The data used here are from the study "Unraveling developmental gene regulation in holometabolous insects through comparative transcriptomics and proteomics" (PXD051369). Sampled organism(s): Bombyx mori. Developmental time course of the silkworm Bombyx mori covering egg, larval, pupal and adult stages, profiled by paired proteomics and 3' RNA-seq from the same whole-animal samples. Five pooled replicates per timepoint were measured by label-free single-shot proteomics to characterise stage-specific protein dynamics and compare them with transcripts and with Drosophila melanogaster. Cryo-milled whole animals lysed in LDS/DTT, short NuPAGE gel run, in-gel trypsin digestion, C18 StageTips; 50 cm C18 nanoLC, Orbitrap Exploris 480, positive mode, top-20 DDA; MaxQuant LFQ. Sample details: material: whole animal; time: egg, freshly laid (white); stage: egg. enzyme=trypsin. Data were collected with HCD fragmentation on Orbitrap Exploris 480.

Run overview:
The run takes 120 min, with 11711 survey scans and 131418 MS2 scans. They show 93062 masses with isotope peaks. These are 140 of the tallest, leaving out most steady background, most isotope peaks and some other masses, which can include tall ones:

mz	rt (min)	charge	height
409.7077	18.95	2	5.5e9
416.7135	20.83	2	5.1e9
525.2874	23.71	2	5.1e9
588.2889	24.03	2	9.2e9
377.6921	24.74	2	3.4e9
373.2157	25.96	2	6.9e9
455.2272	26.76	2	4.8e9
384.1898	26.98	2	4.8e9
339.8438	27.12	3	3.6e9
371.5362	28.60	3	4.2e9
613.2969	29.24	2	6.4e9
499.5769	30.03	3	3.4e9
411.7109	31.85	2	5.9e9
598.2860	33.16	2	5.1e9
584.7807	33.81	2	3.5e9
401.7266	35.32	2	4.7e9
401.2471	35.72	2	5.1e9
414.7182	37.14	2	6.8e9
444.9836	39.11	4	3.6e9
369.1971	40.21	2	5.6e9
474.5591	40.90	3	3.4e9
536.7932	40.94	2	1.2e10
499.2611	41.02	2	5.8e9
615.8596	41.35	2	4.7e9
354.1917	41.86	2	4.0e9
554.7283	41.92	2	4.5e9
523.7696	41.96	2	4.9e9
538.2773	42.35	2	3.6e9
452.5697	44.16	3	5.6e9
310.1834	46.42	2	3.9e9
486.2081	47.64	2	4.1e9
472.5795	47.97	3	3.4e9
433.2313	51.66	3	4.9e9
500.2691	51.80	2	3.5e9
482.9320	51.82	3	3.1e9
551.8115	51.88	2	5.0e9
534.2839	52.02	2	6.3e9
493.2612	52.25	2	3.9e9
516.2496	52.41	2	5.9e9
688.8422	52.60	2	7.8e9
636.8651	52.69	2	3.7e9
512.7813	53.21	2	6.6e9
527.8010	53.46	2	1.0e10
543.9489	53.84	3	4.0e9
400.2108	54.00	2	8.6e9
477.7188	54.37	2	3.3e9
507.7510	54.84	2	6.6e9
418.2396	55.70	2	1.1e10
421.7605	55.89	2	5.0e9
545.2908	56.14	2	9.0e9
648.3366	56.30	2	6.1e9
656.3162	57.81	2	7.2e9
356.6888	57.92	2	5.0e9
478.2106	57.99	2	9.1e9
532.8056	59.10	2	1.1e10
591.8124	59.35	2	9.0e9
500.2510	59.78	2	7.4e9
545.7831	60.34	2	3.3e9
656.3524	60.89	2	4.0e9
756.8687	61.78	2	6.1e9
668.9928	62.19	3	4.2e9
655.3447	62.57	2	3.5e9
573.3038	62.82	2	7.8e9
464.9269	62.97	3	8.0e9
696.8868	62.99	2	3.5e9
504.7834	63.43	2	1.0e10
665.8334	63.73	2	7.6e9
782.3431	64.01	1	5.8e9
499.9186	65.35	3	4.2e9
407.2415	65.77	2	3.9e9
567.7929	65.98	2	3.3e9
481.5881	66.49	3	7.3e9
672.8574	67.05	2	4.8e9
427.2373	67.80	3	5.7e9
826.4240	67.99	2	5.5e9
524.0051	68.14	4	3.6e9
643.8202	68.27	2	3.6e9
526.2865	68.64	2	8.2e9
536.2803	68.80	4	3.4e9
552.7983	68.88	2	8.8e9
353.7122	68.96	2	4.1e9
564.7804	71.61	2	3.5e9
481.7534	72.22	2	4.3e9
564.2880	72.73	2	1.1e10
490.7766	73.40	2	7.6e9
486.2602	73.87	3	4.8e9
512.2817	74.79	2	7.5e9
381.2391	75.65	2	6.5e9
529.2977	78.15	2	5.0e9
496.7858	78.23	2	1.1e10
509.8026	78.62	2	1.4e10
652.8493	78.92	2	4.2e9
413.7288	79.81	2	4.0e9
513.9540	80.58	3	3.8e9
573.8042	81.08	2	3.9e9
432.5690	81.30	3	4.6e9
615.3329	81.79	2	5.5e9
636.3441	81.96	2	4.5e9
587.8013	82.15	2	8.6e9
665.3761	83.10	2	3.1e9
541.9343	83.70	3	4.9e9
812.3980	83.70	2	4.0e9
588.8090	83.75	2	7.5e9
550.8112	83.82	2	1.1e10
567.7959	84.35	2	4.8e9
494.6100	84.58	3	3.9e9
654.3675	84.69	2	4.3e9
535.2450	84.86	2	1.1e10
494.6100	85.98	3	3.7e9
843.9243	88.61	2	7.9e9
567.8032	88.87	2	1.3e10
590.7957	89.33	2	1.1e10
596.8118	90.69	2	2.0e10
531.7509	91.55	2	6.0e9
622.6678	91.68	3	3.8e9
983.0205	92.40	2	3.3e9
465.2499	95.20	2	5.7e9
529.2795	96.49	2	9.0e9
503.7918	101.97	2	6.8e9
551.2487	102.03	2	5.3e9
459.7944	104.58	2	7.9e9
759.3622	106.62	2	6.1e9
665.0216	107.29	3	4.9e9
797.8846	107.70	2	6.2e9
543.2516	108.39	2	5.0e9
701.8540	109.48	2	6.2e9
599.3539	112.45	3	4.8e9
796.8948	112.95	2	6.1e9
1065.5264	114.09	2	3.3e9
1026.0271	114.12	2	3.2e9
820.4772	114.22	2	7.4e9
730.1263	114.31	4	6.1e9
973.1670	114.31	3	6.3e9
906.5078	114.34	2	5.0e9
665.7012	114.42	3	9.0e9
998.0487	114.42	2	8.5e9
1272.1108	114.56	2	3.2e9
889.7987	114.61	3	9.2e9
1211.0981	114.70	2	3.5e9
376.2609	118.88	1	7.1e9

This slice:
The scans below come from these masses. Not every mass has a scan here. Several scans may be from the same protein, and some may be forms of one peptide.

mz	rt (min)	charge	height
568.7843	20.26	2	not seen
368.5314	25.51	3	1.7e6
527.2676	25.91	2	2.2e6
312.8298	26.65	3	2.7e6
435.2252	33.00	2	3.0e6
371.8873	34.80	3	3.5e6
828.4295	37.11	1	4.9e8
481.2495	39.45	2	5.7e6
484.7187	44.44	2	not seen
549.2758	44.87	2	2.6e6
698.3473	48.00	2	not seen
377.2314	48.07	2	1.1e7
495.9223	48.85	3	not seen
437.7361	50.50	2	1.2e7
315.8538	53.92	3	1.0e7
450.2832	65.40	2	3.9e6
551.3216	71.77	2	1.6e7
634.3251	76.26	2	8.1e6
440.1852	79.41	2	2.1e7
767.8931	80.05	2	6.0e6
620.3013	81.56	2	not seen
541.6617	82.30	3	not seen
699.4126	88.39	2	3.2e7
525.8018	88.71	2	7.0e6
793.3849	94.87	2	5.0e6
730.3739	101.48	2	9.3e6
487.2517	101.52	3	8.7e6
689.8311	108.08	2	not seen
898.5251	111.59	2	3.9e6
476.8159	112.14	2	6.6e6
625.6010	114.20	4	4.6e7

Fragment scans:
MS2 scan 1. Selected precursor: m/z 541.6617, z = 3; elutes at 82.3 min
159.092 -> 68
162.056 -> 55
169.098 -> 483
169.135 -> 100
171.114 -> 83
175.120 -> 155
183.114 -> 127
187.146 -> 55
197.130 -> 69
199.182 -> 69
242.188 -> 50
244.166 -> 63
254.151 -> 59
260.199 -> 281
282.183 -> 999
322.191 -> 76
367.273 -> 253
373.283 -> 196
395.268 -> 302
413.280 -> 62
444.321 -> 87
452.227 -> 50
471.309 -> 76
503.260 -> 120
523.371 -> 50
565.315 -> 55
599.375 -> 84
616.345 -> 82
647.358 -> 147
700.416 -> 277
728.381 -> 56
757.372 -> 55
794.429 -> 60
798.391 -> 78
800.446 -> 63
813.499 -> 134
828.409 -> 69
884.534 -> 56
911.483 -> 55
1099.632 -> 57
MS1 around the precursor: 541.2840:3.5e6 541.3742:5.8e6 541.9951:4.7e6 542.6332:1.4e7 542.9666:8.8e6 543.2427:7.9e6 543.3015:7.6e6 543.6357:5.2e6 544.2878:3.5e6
Match: VPTLINTAITQARPK
Match probability: 99%
From: ATP synthase subunit g (732934, Q1HQ25)
Peak annotations: y2 244.166; y4 471.309; y5 599.375; y6 700.416; y7 813.499; y8 884.534; y10 1099.632; b2 197.130; a2 169.135
Apparently also in the isolation window: YQGHIGAALVLGGVDR, 3+, precursor 542.63. Ions: y1 175.120; y5 503.260; y6 616.345; b8 798.391; b9 911.483

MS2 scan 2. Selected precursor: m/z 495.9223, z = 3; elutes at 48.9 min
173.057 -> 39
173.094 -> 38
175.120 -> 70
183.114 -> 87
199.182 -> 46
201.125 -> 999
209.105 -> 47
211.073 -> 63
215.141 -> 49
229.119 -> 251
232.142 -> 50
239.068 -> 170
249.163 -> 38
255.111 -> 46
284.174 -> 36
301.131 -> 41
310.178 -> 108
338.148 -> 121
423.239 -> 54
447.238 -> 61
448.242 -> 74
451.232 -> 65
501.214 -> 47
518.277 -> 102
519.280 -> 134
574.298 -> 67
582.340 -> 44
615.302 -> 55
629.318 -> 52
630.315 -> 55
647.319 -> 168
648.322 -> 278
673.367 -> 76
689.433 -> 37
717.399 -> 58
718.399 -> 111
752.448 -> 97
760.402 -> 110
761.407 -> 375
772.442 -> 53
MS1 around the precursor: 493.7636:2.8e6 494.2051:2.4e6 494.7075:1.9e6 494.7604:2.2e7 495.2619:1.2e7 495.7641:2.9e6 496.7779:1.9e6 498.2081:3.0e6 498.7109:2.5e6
Match: LDYGQHVVSGTPGR
Match probability: 99%
From: RNA helicase (692360, Q0PZE7)
Peak annotations: y1 175.120; y2 232.142; y6 574.298; y7 673.367; y8 772.442; y10++ 519.280; y12++ 629.318; b2 229.119; b13-H2O++ 647.319; a2 201.125; internal HVVS 423.239

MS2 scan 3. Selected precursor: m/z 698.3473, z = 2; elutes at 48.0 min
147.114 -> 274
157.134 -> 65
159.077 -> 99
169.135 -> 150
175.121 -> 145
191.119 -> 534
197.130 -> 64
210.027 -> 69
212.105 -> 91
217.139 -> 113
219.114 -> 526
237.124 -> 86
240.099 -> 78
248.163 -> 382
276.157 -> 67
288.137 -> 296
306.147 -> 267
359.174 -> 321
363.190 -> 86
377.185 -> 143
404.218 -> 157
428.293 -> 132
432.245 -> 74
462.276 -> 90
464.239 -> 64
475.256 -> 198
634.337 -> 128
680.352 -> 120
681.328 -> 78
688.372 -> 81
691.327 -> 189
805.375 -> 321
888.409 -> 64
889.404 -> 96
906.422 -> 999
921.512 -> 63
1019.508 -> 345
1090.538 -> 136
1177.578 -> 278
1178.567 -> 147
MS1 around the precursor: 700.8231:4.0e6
Match: FASAITNSEAGAEK
Match probability: 99%
From: Dehydrogenase/reductase SDR family member 4 (A0A8R2AQH2)
Peak annotations: y1 147.114; y2 276.157; y4 404.218; y5 475.256; y7 691.327; y8 805.375; y9 906.422; y10 1019.508; y11 1090.538; y12 1177.578; b2 219.114; b3 306.147; b4 377.185; y9-H2O 888.409; y9-NH3 889.404; b3-H2O 288.137; b4-H2O 359.174; a2 191.119; internal AS 159.077

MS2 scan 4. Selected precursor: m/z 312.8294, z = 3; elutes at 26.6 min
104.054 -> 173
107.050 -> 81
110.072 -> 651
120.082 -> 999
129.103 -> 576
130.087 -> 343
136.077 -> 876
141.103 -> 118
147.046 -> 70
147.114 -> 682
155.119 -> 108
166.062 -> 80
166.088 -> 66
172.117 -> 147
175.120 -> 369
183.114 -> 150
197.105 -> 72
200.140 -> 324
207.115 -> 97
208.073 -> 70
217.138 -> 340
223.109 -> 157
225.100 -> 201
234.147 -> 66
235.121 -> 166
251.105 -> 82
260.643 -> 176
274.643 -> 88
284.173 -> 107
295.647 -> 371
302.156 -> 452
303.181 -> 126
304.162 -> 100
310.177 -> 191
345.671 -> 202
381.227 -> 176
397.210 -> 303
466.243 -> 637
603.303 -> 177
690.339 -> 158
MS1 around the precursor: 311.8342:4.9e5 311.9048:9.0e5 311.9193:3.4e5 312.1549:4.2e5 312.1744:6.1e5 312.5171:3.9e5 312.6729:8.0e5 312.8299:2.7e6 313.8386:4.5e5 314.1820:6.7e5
Match: VFSHYQR
Match probability: 99%
From: Protein Mo25 (A0A8R2MAX9)
Peak annotations: y1 175.120; y2 303.181; y3 466.243; y4 603.303; y4++ 302.156; y5 690.339; y5++ 345.671; internal SH-CO 197.105; internal SH 225.100; immonium H 110.072; immonium F 120.082; immonium Y 136.077

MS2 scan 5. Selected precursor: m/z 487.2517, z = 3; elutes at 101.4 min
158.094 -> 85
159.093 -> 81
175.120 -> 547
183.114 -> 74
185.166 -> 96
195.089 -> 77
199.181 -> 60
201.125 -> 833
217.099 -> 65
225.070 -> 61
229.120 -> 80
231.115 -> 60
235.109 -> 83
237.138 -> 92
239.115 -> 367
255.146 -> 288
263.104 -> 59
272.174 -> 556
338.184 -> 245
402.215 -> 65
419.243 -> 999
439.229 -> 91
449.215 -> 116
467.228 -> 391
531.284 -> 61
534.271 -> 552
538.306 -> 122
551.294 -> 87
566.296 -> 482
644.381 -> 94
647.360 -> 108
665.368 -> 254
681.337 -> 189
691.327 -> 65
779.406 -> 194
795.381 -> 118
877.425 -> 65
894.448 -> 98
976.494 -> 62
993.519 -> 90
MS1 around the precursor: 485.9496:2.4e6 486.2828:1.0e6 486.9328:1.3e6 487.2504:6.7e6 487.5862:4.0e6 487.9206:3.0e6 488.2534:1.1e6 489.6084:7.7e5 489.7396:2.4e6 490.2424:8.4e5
Match: DLTHVVNFDFPR
Match probability: 99%
From: RNA helicase (101735665, A0A8R2AQP5)
Peak annotations: y1 175.120; y2 272.174; y3 419.243; y4 534.271; y5 681.337; y6 795.381; y7 894.448; y8 993.519; b2 229.120; b4 467.228; b5 566.296; b6 665.368; b7 779.406; y1-NH3 158.094; y2-NH3 255.146; y3-NH3 402.215; y7-NH3 877.425; y8-NH3 976.494; b4-H2O 449.215; b6-H2O 647.360; a2 201.125; internal FD-CO 235.109; internal HV 237.138; internal TH 239.115; internal FD 263.104; internal THV 338.184

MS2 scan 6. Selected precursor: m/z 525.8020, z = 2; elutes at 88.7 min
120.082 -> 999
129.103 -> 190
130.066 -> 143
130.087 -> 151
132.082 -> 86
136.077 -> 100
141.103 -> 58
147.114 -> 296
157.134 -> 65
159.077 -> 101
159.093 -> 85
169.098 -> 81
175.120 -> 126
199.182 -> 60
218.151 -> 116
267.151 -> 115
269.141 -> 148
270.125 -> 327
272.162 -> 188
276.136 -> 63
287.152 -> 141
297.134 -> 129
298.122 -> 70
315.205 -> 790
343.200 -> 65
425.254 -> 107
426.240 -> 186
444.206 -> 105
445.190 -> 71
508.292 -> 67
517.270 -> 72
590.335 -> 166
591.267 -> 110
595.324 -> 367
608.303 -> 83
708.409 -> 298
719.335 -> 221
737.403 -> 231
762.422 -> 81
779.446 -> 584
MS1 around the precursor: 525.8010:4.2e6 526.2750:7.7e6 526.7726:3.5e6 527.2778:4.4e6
Match: TGIALSFVSR
Match probability: 99%
From: RNA helicase (101735665, A0A8R2AQP5)
Peak annotations: y1 175.120; y4 508.292; y5 595.324; y6 708.409; y7 779.446; b2 159.077; b3 272.162; b4 343.200; y7-NH3 762.422; a4 315.205; immonium F 120.082

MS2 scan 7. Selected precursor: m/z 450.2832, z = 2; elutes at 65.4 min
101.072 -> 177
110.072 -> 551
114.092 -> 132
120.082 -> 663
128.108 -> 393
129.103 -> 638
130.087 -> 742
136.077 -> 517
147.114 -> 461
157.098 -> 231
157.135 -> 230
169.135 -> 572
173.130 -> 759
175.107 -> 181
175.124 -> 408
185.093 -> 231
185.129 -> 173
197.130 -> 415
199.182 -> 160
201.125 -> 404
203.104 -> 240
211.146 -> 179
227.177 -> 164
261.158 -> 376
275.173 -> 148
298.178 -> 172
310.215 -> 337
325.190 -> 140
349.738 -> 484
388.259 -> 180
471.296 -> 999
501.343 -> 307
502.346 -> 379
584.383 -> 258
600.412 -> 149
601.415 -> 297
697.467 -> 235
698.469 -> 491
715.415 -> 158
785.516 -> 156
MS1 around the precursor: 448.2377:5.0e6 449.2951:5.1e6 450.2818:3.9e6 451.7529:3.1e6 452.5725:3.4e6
Match: TTIIPLNK
Match probability: 95%
From: Structural maintenance of chromosomes protein (A0A8R1WFR0)
Peak annotations: y1 147.114; y2 261.158; y4 471.296; y5 584.383; y6 697.467; b2 203.104; y1-H2O 129.103; y1-NH3 130.087; b2-H2O 185.093; b3-H2O 298.178; a2 175.107; internal PLN 325.190

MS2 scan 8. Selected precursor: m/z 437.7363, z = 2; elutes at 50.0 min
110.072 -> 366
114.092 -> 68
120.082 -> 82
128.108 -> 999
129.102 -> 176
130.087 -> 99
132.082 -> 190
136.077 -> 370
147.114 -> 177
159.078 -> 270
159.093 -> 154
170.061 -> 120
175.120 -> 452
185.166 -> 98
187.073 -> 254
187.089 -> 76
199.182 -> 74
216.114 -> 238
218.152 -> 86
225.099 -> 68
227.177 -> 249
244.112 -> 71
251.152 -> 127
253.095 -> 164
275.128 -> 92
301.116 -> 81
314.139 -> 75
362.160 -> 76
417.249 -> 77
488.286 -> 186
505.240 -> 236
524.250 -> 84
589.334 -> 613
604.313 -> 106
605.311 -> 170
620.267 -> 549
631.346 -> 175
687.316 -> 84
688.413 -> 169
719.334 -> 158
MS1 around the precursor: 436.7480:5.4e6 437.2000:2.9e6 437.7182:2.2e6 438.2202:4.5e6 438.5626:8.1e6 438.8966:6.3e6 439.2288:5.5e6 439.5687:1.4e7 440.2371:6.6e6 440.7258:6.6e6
Match: DAVTALER
Match probability: 99%
From: Protein Mo25 (A0A8R2MAX9)
Peak annotations: y1 175.120; y3 417.249; y4 488.286; y5 589.334; b2 187.073; a2 159.078

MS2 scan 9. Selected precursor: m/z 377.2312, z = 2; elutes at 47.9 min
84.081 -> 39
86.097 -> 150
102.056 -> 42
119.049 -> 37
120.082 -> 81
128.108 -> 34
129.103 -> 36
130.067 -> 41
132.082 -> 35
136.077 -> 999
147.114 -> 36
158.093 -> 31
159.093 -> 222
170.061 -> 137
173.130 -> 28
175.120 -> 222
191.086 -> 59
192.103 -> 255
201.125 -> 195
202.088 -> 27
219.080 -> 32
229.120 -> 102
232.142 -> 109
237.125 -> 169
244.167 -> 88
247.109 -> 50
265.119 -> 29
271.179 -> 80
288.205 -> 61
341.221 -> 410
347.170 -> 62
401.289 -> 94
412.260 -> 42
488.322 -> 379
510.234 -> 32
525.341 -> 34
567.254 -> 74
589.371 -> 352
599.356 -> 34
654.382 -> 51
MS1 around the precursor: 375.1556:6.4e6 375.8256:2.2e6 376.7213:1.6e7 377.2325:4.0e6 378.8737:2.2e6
Match: VELAPPK
Match probability: 99%
From: ATP synthase subunit g (732934, Q1HQ25)
Peak annotations: y1 147.114; y2 244.167; y3 341.221; y4 412.260; y5 525.341; y6 654.382; b2 229.120; y1-H2O 129.103; a2 201.125; immonium K-NH3 84.081; immonium L/I 86.097; immonium E 102.056

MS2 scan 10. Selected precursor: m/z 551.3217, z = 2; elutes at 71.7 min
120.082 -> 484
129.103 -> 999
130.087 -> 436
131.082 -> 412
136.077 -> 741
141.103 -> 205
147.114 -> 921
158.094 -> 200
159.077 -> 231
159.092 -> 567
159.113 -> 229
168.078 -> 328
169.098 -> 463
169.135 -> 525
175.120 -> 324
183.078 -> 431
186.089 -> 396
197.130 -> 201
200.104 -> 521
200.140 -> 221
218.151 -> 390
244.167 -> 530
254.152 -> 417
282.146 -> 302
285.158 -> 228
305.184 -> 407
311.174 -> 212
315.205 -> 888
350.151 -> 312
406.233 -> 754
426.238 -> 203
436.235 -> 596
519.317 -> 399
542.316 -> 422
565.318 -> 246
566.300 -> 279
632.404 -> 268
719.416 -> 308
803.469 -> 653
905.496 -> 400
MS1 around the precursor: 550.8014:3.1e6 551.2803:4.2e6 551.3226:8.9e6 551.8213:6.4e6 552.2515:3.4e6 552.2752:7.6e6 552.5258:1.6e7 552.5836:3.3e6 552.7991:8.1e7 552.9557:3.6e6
Match: QGIGNLITSAK
Match probability: 99%
From: ATP synthase subunit g (732934, Q1HQ25)
Peak annotations: y1 147.114; y2 218.151; y3 305.184; y4 406.233; y5 519.317; y6 632.404; y8 803.469; b2 186.089; y1-H2O 129.103; y1-NH3 130.087; y2-H2O 200.140; b2-H2O 168.078; b3-NH3 282.146; b6-H2O 565.318; b6-NH3 566.300; a2 158.094; p-H2O++ 542.316; internal IGN 285.158

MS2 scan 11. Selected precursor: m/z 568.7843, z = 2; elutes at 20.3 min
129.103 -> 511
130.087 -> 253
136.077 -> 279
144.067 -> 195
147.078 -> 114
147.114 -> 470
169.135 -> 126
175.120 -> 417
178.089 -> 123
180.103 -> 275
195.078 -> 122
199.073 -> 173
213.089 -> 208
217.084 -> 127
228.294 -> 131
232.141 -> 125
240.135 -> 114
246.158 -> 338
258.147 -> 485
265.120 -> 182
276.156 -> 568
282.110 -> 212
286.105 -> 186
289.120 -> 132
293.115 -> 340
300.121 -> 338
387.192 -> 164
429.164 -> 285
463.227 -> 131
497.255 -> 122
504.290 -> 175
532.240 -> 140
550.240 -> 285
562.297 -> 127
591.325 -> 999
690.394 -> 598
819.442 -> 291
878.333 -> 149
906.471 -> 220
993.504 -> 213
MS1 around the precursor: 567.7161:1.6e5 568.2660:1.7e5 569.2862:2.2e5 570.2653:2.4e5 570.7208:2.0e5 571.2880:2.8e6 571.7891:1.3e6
Match: [Acetyl]-TSSEVSSNRK
Match probability: 99%
From: RNA helicase (692360, Q0PZE7)
Peak annotations: y1 147.114; y4 504.290; y5 591.325; y6 690.394; y7 819.442; y8 906.471; y9 993.504; y9++ 497.255; b1 144.067; y1-H2O 129.103; y1-NH3 130.087; b2-H2O 213.089; b3-H2O 300.121; b4-H2O 429.164; internal SE-H2O 199.073; internal SE 217.084

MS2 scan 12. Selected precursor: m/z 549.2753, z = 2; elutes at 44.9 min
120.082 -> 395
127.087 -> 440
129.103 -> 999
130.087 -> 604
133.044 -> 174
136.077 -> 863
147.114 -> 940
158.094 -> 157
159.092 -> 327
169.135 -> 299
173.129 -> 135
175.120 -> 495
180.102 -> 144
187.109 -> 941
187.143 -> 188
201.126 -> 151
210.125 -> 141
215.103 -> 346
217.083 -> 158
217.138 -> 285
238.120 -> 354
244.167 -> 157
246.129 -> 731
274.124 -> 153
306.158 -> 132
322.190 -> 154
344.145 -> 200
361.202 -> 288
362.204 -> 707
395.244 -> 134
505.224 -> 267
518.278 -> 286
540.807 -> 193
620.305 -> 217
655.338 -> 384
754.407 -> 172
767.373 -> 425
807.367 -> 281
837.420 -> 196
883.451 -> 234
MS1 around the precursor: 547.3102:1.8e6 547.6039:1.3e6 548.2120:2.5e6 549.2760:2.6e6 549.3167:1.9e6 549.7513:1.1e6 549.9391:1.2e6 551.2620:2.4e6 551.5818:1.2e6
Match: DVEVHGGAWK
Match probability: 99%
From: Structural maintenance of chromosomes protein (A0A8R1WFR0)
Peak annotations: y1 147.114; y5 518.278; y6 655.338; y7 754.407; y8 883.451; b2 215.103; b3 344.145; y1-H2O 129.103; y1-NH3 130.087; a2 187.109; immonium W 159.092

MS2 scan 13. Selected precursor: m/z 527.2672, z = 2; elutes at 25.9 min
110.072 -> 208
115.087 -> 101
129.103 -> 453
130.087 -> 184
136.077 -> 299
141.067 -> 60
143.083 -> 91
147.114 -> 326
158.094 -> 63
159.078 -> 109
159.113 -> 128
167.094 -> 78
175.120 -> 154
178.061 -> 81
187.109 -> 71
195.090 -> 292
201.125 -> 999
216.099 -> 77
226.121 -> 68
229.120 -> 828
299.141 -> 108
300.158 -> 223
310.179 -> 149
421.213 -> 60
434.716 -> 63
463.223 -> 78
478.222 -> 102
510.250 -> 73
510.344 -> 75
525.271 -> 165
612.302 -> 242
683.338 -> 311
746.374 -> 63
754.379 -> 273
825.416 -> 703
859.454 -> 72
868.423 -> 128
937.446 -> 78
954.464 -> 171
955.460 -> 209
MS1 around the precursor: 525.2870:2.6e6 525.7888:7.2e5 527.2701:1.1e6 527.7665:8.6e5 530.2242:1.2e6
Match: VEAAASSQYK
Match probability: 99%
From: Structural maintenance of chromosomes protein (A0A8R1WFR0)
Peak annotations: y1 147.114; y2 310.179; y4 525.271; y5 612.302; y6 683.338; y7 754.379; y8 825.416; y9 954.464; b2 229.120; b3 300.158; y1-H2O 129.103; y1-NH3 130.087; y3-NH3 421.213; a2 201.125; internal AA-CO 115.087; internal AS-H2O 141.067; internal AA 143.083; internal AS 159.078; internal SQ 216.099; immonium Y 136.077

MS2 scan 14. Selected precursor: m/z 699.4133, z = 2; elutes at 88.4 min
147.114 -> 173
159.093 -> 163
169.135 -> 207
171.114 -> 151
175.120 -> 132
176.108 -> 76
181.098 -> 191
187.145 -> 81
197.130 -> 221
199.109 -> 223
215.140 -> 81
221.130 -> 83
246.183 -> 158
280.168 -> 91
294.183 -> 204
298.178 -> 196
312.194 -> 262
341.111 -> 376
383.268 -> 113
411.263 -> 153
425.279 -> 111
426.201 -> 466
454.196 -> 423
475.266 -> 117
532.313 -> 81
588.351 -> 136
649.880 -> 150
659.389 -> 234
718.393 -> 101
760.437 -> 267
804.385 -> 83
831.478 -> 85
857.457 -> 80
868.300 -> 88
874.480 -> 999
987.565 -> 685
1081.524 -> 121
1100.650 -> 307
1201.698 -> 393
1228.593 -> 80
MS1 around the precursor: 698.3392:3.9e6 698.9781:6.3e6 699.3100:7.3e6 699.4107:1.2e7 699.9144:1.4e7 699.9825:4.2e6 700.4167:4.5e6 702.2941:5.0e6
Against scan 1, this peptide measures about 225.15 Da lighter. Recurring here: scan 1's b2. Moved by the same mass: scan 1's y6 to 475.266 (y4 here), y7 to 588.351 (y5 here), y8 to 659.389 (y6 here), y10 to 874.480 (y8 here).
Match: VPTLINTAITQAR
Match probability: 99%
From: ATP synthase subunit g (732934, Q1HQ25)
Peak annotations: y1 175.120; y4 475.266; y5 588.351; y6 659.389; y7 760.437; y8 874.480; y9 987.565; y10 1100.650; y11 1201.698; y12++ 649.880; b2 197.130; b3 298.178; b4 411.263; y8-NH3 857.457; b3-H2O 280.168; a2 169.135; a4 383.268; internal PT-CO 171.114; internal PT-H2O 181.098; internal TL-CO 187.145; internal PT 199.109; internal TL 215.140; internal PTL-H2O 294.183; internal PTL 312.194; internal PTLI 425.279

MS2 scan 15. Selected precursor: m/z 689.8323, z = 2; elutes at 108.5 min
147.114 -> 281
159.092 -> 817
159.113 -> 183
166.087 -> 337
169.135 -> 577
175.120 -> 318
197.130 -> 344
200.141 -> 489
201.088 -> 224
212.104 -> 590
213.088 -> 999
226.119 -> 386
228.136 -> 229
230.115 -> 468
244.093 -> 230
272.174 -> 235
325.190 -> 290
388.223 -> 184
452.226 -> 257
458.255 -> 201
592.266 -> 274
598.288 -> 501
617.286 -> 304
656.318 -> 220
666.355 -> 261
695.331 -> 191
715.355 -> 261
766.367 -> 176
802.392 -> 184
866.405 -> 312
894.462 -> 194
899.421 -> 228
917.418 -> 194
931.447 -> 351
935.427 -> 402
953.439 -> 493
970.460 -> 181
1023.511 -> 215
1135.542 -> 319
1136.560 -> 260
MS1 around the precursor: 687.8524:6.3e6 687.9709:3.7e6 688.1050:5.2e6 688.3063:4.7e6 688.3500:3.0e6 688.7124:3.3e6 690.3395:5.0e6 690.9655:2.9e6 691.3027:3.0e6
Match: not identified

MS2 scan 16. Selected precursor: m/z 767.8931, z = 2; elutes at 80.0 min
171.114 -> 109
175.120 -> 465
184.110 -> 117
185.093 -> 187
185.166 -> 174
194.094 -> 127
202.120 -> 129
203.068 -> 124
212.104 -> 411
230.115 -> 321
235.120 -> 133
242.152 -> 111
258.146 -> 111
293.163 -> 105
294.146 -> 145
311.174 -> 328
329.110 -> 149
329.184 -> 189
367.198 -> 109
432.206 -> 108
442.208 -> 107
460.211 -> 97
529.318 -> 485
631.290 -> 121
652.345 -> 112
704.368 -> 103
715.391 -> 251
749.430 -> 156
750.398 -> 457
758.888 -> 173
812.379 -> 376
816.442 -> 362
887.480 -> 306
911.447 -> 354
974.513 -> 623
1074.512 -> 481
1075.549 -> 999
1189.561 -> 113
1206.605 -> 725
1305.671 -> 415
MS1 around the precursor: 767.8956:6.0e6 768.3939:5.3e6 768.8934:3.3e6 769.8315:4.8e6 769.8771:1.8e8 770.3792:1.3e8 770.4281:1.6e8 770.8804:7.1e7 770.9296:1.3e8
Match: QTVMTSATWPTGVR
Match probability: 99%
From: RNA helicase (101735665, A0A8R2AQP5)
Peak annotations: y1 175.120; y5 529.318; y6 715.391; y7 816.442; y8 887.480; y9 974.513; y11 1206.605; y12 1305.671; b2 230.115; b3 329.184; b2-H2O 212.104; b3-H2O 311.174; a2 202.120; p-H2O++ 758.888; internal TGV 258.146; internal WPTG 442.208

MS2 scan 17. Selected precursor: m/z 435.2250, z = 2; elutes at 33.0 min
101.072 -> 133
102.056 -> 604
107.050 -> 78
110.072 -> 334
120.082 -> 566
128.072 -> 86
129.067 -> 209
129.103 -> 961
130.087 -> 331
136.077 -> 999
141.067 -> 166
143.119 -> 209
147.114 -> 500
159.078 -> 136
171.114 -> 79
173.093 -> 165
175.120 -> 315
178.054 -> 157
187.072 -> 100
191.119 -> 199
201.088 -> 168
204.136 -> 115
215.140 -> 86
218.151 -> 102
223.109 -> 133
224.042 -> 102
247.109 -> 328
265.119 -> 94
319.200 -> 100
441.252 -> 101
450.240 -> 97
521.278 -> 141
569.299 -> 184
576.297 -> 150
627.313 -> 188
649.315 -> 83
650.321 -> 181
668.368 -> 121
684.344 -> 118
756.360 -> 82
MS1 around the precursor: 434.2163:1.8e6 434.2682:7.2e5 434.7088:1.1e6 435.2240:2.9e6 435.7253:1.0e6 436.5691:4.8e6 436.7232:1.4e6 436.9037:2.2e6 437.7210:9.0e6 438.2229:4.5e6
Match: no confident match

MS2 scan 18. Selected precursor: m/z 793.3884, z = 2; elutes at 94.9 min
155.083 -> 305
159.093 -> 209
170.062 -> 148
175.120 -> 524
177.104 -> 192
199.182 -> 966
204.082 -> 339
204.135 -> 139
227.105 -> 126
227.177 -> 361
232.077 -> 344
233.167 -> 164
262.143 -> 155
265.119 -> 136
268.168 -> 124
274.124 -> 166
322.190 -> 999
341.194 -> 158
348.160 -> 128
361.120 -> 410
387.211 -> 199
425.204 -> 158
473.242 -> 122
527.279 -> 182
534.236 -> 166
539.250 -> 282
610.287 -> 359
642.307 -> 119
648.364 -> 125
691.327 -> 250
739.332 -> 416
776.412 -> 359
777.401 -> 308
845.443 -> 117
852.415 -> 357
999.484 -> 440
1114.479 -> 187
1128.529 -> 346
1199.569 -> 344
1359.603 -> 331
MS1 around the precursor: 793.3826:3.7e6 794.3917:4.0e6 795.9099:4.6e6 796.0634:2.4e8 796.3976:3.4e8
Match: ILC[Carbamidomethyl]AEFLEANYDK
Match probability: 99%
From: Protein Mo25 (A0A8R2MAX9)
Peak annotations: y2 262.143; y3 425.204; y4 539.250; y5 610.287; y6 739.332; y7 852.415; y8 999.484; y9 1128.529; y10 1199.569; y11 1359.603; b2 227.177; b3 387.211; a2 199.182; internal C[Carbamidomethyl]A-CO 204.082; internal C[Carbamidomethyl]A 232.077; internal LC[Carbamidomethyl] 274.124; internal AEF 348.160; internal C[Carbamidomethyl]AE 361.120

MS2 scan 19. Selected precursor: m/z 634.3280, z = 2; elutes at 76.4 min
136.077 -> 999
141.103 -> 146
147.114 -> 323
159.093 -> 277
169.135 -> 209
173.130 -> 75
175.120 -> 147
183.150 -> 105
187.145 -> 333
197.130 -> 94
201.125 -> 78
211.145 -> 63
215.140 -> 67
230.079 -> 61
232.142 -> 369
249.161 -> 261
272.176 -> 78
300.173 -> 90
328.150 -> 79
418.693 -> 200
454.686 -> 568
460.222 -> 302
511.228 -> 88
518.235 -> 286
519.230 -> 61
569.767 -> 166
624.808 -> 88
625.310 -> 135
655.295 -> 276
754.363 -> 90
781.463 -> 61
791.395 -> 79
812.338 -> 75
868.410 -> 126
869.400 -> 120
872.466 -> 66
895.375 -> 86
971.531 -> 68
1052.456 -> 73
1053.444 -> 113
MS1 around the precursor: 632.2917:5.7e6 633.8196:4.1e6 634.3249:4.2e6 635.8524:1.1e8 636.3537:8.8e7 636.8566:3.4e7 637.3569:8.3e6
Match: NDWAHAAELIK
Match probability: 90%
From: RNA helicase (101735665, A0A8R2AQP5)
Peak annotations: y1 147.114; y7 781.463; b2 230.079; b8 895.375; p-H2O++ 625.310; immonium W 159.093

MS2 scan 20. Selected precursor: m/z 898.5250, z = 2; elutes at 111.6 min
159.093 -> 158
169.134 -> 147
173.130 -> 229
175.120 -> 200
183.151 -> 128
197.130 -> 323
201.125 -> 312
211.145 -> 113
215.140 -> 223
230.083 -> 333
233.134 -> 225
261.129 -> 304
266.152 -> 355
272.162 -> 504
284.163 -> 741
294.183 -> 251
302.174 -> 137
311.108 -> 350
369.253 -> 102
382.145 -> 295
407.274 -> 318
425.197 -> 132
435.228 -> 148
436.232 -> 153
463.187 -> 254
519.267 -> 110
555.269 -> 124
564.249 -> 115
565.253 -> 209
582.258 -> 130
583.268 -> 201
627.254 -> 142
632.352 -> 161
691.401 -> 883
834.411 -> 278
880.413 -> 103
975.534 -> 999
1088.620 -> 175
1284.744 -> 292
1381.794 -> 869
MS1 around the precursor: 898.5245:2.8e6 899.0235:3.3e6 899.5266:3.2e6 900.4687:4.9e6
Match: LTSLPPVIPLQQFNTK
Match probability: 90%
From: Cuticle protein (A0A8R2R4G9)
Peak annotations: y8 975.534; y9 1088.620; y11 1284.744; y12 1381.794; y12++ 691.401; b2 215.140; b3 302.174; b2-H2O 197.130; b3-H2O 284.163; internal SL-CO 173.130; internal LP-CO 183.151; internal SL 201.125; internal LP 211.145; internal PPV 294.183

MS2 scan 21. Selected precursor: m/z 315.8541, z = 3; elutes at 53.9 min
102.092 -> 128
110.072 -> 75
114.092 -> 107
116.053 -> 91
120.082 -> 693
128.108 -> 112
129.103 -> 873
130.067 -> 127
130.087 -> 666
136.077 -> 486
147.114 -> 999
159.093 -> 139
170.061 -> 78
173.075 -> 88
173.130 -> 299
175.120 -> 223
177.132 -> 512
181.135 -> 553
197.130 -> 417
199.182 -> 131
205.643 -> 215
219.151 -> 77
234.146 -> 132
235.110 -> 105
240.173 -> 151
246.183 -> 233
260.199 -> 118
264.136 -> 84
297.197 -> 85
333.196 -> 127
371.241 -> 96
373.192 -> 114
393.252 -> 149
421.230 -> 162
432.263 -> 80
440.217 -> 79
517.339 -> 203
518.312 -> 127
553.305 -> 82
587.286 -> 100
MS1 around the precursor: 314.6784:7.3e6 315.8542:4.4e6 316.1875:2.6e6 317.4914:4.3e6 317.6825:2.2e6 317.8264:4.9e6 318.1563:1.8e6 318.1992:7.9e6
Match: [Carbamidomethyl]-IPIDGFVK
Match probability: 35%
From: Dynein heavy chain, cytoplasmic (A0A8R2LZY9), if the peptide is right
Peak annotations: y1 147.114; y2 246.183; y3 393.252; y3++ 197.130; b5 553.305; y1-H2O 129.103; y1-NH3 130.087; y4-H2O 432.263; a2 240.173; immonium F 120.082

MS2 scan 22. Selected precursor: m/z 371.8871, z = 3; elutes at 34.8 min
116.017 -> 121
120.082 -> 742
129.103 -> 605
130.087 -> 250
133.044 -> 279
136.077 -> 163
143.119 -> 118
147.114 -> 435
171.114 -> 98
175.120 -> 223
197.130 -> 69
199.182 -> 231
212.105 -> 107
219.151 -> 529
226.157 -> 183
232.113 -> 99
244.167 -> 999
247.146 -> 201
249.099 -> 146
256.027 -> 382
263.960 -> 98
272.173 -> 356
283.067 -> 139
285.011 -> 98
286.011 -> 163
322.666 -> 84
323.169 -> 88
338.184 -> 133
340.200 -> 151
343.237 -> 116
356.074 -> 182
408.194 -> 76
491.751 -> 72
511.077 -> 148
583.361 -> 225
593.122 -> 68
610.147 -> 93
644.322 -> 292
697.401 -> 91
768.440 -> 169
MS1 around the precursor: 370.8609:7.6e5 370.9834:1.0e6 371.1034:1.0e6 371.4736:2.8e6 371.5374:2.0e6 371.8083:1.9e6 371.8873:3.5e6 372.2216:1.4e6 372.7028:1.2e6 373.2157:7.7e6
Match: VFVANPNKPK
Match probability: 99%
From: Protein Mo25 (A0A8R2MAX9)
Peak annotations: y1 147.114; y2 244.167; y5 583.361; y6 697.401; y7 768.440; b2 247.146; y1-H2O 129.103; y1-NH3 130.087; y2-H2O 226.157; a2 219.151; internal VA-CO 143.119; internal VA 171.114; internal NP 212.105; internal PNK 340.200; immonium F 120.082

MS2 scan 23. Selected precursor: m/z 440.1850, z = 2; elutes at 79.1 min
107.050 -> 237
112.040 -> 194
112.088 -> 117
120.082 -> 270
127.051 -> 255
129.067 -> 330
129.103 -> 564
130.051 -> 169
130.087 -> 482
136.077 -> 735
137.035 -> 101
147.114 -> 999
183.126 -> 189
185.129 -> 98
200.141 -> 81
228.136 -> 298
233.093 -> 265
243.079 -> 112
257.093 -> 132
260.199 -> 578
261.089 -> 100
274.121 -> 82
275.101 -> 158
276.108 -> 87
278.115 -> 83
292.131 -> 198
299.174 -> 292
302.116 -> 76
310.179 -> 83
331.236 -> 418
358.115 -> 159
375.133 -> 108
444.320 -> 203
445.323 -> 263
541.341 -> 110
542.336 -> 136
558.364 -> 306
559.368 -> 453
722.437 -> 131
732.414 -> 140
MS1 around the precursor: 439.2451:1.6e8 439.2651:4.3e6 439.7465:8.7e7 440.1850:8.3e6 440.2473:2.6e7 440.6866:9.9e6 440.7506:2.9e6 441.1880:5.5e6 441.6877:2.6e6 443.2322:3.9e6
Match: unidentified

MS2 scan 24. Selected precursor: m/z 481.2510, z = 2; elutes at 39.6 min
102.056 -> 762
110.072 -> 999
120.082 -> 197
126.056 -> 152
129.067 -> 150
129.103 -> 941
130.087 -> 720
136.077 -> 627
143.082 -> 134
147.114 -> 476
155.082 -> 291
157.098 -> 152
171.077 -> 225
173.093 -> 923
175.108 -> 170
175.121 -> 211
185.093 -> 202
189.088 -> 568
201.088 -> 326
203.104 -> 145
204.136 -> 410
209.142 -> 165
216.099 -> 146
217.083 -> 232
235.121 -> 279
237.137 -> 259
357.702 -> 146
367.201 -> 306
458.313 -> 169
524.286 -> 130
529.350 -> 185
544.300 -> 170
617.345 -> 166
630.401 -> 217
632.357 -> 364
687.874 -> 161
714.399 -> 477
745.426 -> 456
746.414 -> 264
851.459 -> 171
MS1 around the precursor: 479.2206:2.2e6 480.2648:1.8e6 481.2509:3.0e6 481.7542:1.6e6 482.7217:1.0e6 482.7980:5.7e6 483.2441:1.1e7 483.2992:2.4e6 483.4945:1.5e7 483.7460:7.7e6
Match: SEDTALVAR
Match probability: 90%
From: Suppressor of forked domain-containing protein (A0A8R2AQA7)
Peak annotations: y1 175.121; y4 458.313; y5 529.350; y6 630.401; y7 745.426; b2 217.083; a2 189.088; immonium E 102.056

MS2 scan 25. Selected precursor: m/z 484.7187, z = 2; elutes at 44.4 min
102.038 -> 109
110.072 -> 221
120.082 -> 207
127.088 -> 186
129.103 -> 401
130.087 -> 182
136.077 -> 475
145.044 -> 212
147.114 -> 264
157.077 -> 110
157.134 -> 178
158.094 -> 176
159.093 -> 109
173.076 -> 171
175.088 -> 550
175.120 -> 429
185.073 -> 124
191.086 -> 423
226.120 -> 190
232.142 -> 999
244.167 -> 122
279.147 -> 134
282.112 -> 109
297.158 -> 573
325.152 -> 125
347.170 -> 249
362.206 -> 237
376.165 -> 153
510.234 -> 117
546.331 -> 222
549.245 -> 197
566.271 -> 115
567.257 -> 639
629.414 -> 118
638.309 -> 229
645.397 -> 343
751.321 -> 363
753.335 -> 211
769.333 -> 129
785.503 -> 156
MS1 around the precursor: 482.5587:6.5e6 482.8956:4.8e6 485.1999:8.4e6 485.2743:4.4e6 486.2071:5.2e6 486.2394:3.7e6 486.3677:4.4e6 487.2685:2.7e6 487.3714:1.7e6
Match: NTDYNWR
Match probability: 95%
From: RNA helicase (101735665, A0A8R2AQP5)
Peak annotations: y1 175.120; y4 638.309; y5 753.335; y1-NH3 158.094; immonium Y 136.077; immonium W 159.093

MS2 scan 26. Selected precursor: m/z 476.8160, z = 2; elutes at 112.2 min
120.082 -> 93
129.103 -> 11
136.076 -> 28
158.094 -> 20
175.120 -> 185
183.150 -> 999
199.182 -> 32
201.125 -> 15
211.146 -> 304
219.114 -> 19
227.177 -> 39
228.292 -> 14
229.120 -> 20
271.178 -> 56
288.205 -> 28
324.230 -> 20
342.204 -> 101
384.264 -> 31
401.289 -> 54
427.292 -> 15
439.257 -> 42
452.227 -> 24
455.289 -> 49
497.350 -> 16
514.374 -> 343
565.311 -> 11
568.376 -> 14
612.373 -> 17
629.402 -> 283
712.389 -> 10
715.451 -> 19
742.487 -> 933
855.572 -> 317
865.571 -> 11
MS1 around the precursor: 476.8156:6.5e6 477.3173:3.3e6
Match: PILDILLR
Match probability: 99%
From: Protein Mo25 (A0A8R2MAX9)
Peak annotations: y1 175.120; y2 288.205; y3 401.289; y4 514.374; y5 629.402; y6 742.487; y7 855.572; b2 211.146; b3 324.230; b4 439.257; y1-NH3 158.094; y2-NH3 271.178; y3-NH3 384.264; y4-NH3 497.350; y5-NH3 612.373; a2 183.150; internal IL-CO 199.182; internal LD-CO 201.125; internal IL 227.177; internal LD 229.120; internal ILD 342.204; internal ILDI 455.289

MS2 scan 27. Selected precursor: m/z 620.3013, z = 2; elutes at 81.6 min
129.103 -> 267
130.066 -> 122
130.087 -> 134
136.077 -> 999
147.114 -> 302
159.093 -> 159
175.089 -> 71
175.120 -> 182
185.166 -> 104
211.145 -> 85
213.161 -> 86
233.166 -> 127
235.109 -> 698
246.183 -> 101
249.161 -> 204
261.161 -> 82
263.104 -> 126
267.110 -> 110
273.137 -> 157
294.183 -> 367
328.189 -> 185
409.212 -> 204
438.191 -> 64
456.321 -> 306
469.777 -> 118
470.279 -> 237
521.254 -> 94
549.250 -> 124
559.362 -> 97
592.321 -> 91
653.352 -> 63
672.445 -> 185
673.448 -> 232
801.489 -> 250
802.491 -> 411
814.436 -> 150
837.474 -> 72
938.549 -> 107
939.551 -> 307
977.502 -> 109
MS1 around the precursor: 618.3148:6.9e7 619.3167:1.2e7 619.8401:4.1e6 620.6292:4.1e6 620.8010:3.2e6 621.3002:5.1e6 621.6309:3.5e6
Match: DFYNEDPLVK
Match probability: 99%
From: RNA helicase (101735665, A0A8R2AQP5)
Peak annotations: y1 147.114; y2 246.183; y4 456.321; y7 814.436; y8 977.502; b2 263.104; y1-H2O 129.103; y1-NH3 130.087; a2 235.109; immonium Y 136.077

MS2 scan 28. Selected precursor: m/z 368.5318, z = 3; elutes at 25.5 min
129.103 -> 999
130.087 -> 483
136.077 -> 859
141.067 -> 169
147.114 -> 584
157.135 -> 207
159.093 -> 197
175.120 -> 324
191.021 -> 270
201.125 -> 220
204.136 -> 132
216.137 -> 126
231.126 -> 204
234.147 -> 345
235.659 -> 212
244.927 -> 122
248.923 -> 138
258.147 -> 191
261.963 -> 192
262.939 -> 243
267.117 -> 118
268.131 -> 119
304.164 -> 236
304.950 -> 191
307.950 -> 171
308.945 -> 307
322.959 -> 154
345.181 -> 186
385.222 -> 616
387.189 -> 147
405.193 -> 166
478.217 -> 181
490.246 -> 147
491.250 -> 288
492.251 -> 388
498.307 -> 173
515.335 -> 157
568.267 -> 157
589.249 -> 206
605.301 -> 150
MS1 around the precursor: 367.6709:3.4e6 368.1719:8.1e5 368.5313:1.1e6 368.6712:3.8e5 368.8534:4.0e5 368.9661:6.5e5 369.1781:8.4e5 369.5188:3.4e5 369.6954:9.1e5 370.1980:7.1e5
Match: IRDLQDESK
Match probability: 90%
From: RNA helicase (101735665, A0A8R2AQP5)
Peak annotations: y1 147.114; y2 234.147; y4 478.217; b3 385.222; b4 498.307; y1-H2O 129.103; y1-NH3 130.087; y2-H2O 216.137; y3-H2O 345.181; y5-NH3 589.249

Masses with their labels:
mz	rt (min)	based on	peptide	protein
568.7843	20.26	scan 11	[Acetyl]-TSSEVSSNRK	RNA helicase (Q0PZE7)
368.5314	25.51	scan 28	IRDLQDESK	RNA helicase (A0A8R2AQP5)
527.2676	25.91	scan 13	VEAAASSQYK	Structural maintenance of chromosomes protein (A0A8R1WFR0)
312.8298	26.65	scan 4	VFSHYQR	Protein Mo25 (A0A8R2MAX9)
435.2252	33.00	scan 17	unassigned	-
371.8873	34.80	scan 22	VFVANPNKPK	Protein Mo25 (A0A8R2MAX9)
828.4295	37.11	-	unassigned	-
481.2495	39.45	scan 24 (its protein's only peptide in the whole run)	SEDTALVAR	Suppressor of forked domain-containing protein (A0A8R2AQA7) (rests on one peptide)
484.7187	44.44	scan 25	NTDYNWR	RNA helicase (A0A8R2AQP5)
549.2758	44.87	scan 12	DVEVHGGAWK	Structural maintenance of chromosomes protein (A0A8R1WFR0)
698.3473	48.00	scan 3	FASAITNSEAGAEK	Dehydrogenase/reductase SDR family member 4 (A0A8R2AQH2)
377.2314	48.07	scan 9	VELAPPK	ATP synthase subunit g (Q1HQ25)
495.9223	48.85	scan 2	LDYGQHVVSGTPGR	RNA helicase (Q0PZE7)
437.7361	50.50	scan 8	DAVTALER	Protein Mo25 (A0A8R2MAX9)
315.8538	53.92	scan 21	[Carbamidomethyl]-IPIDGFVK (only a guess)	Dynein heavy chain, cytoplasmic (A0A8R2LZY9), if the peptide is right
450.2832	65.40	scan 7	TTIIPLNK	Structural maintenance of chromosomes protein (A0A8R1WFR0)
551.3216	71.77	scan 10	QGIGNLITSAK	ATP synthase subunit g (Q1HQ25)
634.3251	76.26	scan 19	NDWAHAAELIK	RNA helicase (A0A8R2AQP5)
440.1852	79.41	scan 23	unassigned	-
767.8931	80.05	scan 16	QTVMTSATWPTGVR	RNA helicase (A0A8R2AQP5)
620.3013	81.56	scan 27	DFYNEDPLVK	RNA helicase (A0A8R2AQP5)
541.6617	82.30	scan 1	VPTLINTAITQARPK	ATP synthase subunit g (Q1HQ25)
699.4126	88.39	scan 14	VPTLINTAITQAR	ATP synthase subunit g (Q1HQ25)
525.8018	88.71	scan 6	TGIALSFVSR	RNA helicase (A0A8R2AQP5)
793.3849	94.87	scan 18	ILC[Carbamidomethyl]AEFLEANYDK	Protein Mo25 (A0A8R2MAX9)
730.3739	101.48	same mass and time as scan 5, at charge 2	DLTHVVNFDFPR	RNA helicase (A0A8R2AQP5)
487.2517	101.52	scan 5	DLTHVVNFDFPR	RNA helicase (A0A8R2AQP5)
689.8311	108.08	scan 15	unassigned	-
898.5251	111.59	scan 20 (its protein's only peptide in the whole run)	LTSLPPVIPLQQFNTK	Cuticle protein (A0A8R2R4G9) (rests on one peptide)
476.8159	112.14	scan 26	PILDILLR	Protein Mo25 (A0A8R2MAX9)
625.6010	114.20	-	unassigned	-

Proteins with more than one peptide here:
- Scans 1, 9, 10 and 14: 4 peptides of ATP synthase subunit g (732934, Q1HQ25). These scans cover residues 8-22, 32-38 and 47-57 of its 99 residues.
- Scans 2 and 11: 2 peptides of RNA helicase (692360, Q0PZE7). These scans cover residues 2-11 and 147-160 of its 405 residues.
- Scans 4, 8, 18, 22 and 26: 5 peptides of Protein Mo25 (A0A8R2MAX9). These scans cover residues 20-27, 194-213 and 277-294 of its 335 residues.
- Scans 5, 6, 16, 19, 25, 27 and 28: 7 peptides of RNA helicase (101735665, A0A8R2AQP5). These scans cover residues 44-50, 96-104, 198-207, 425-438, 558-569 and 587-607 of its 656 residues.
- Scans 7, 12 and 13: 3 peptides of Structural maintenance of chromosomes protein (A0A8R1WFR0). These scans cover residues 309-318, 569-576 and 801-810 of its 1172 residues.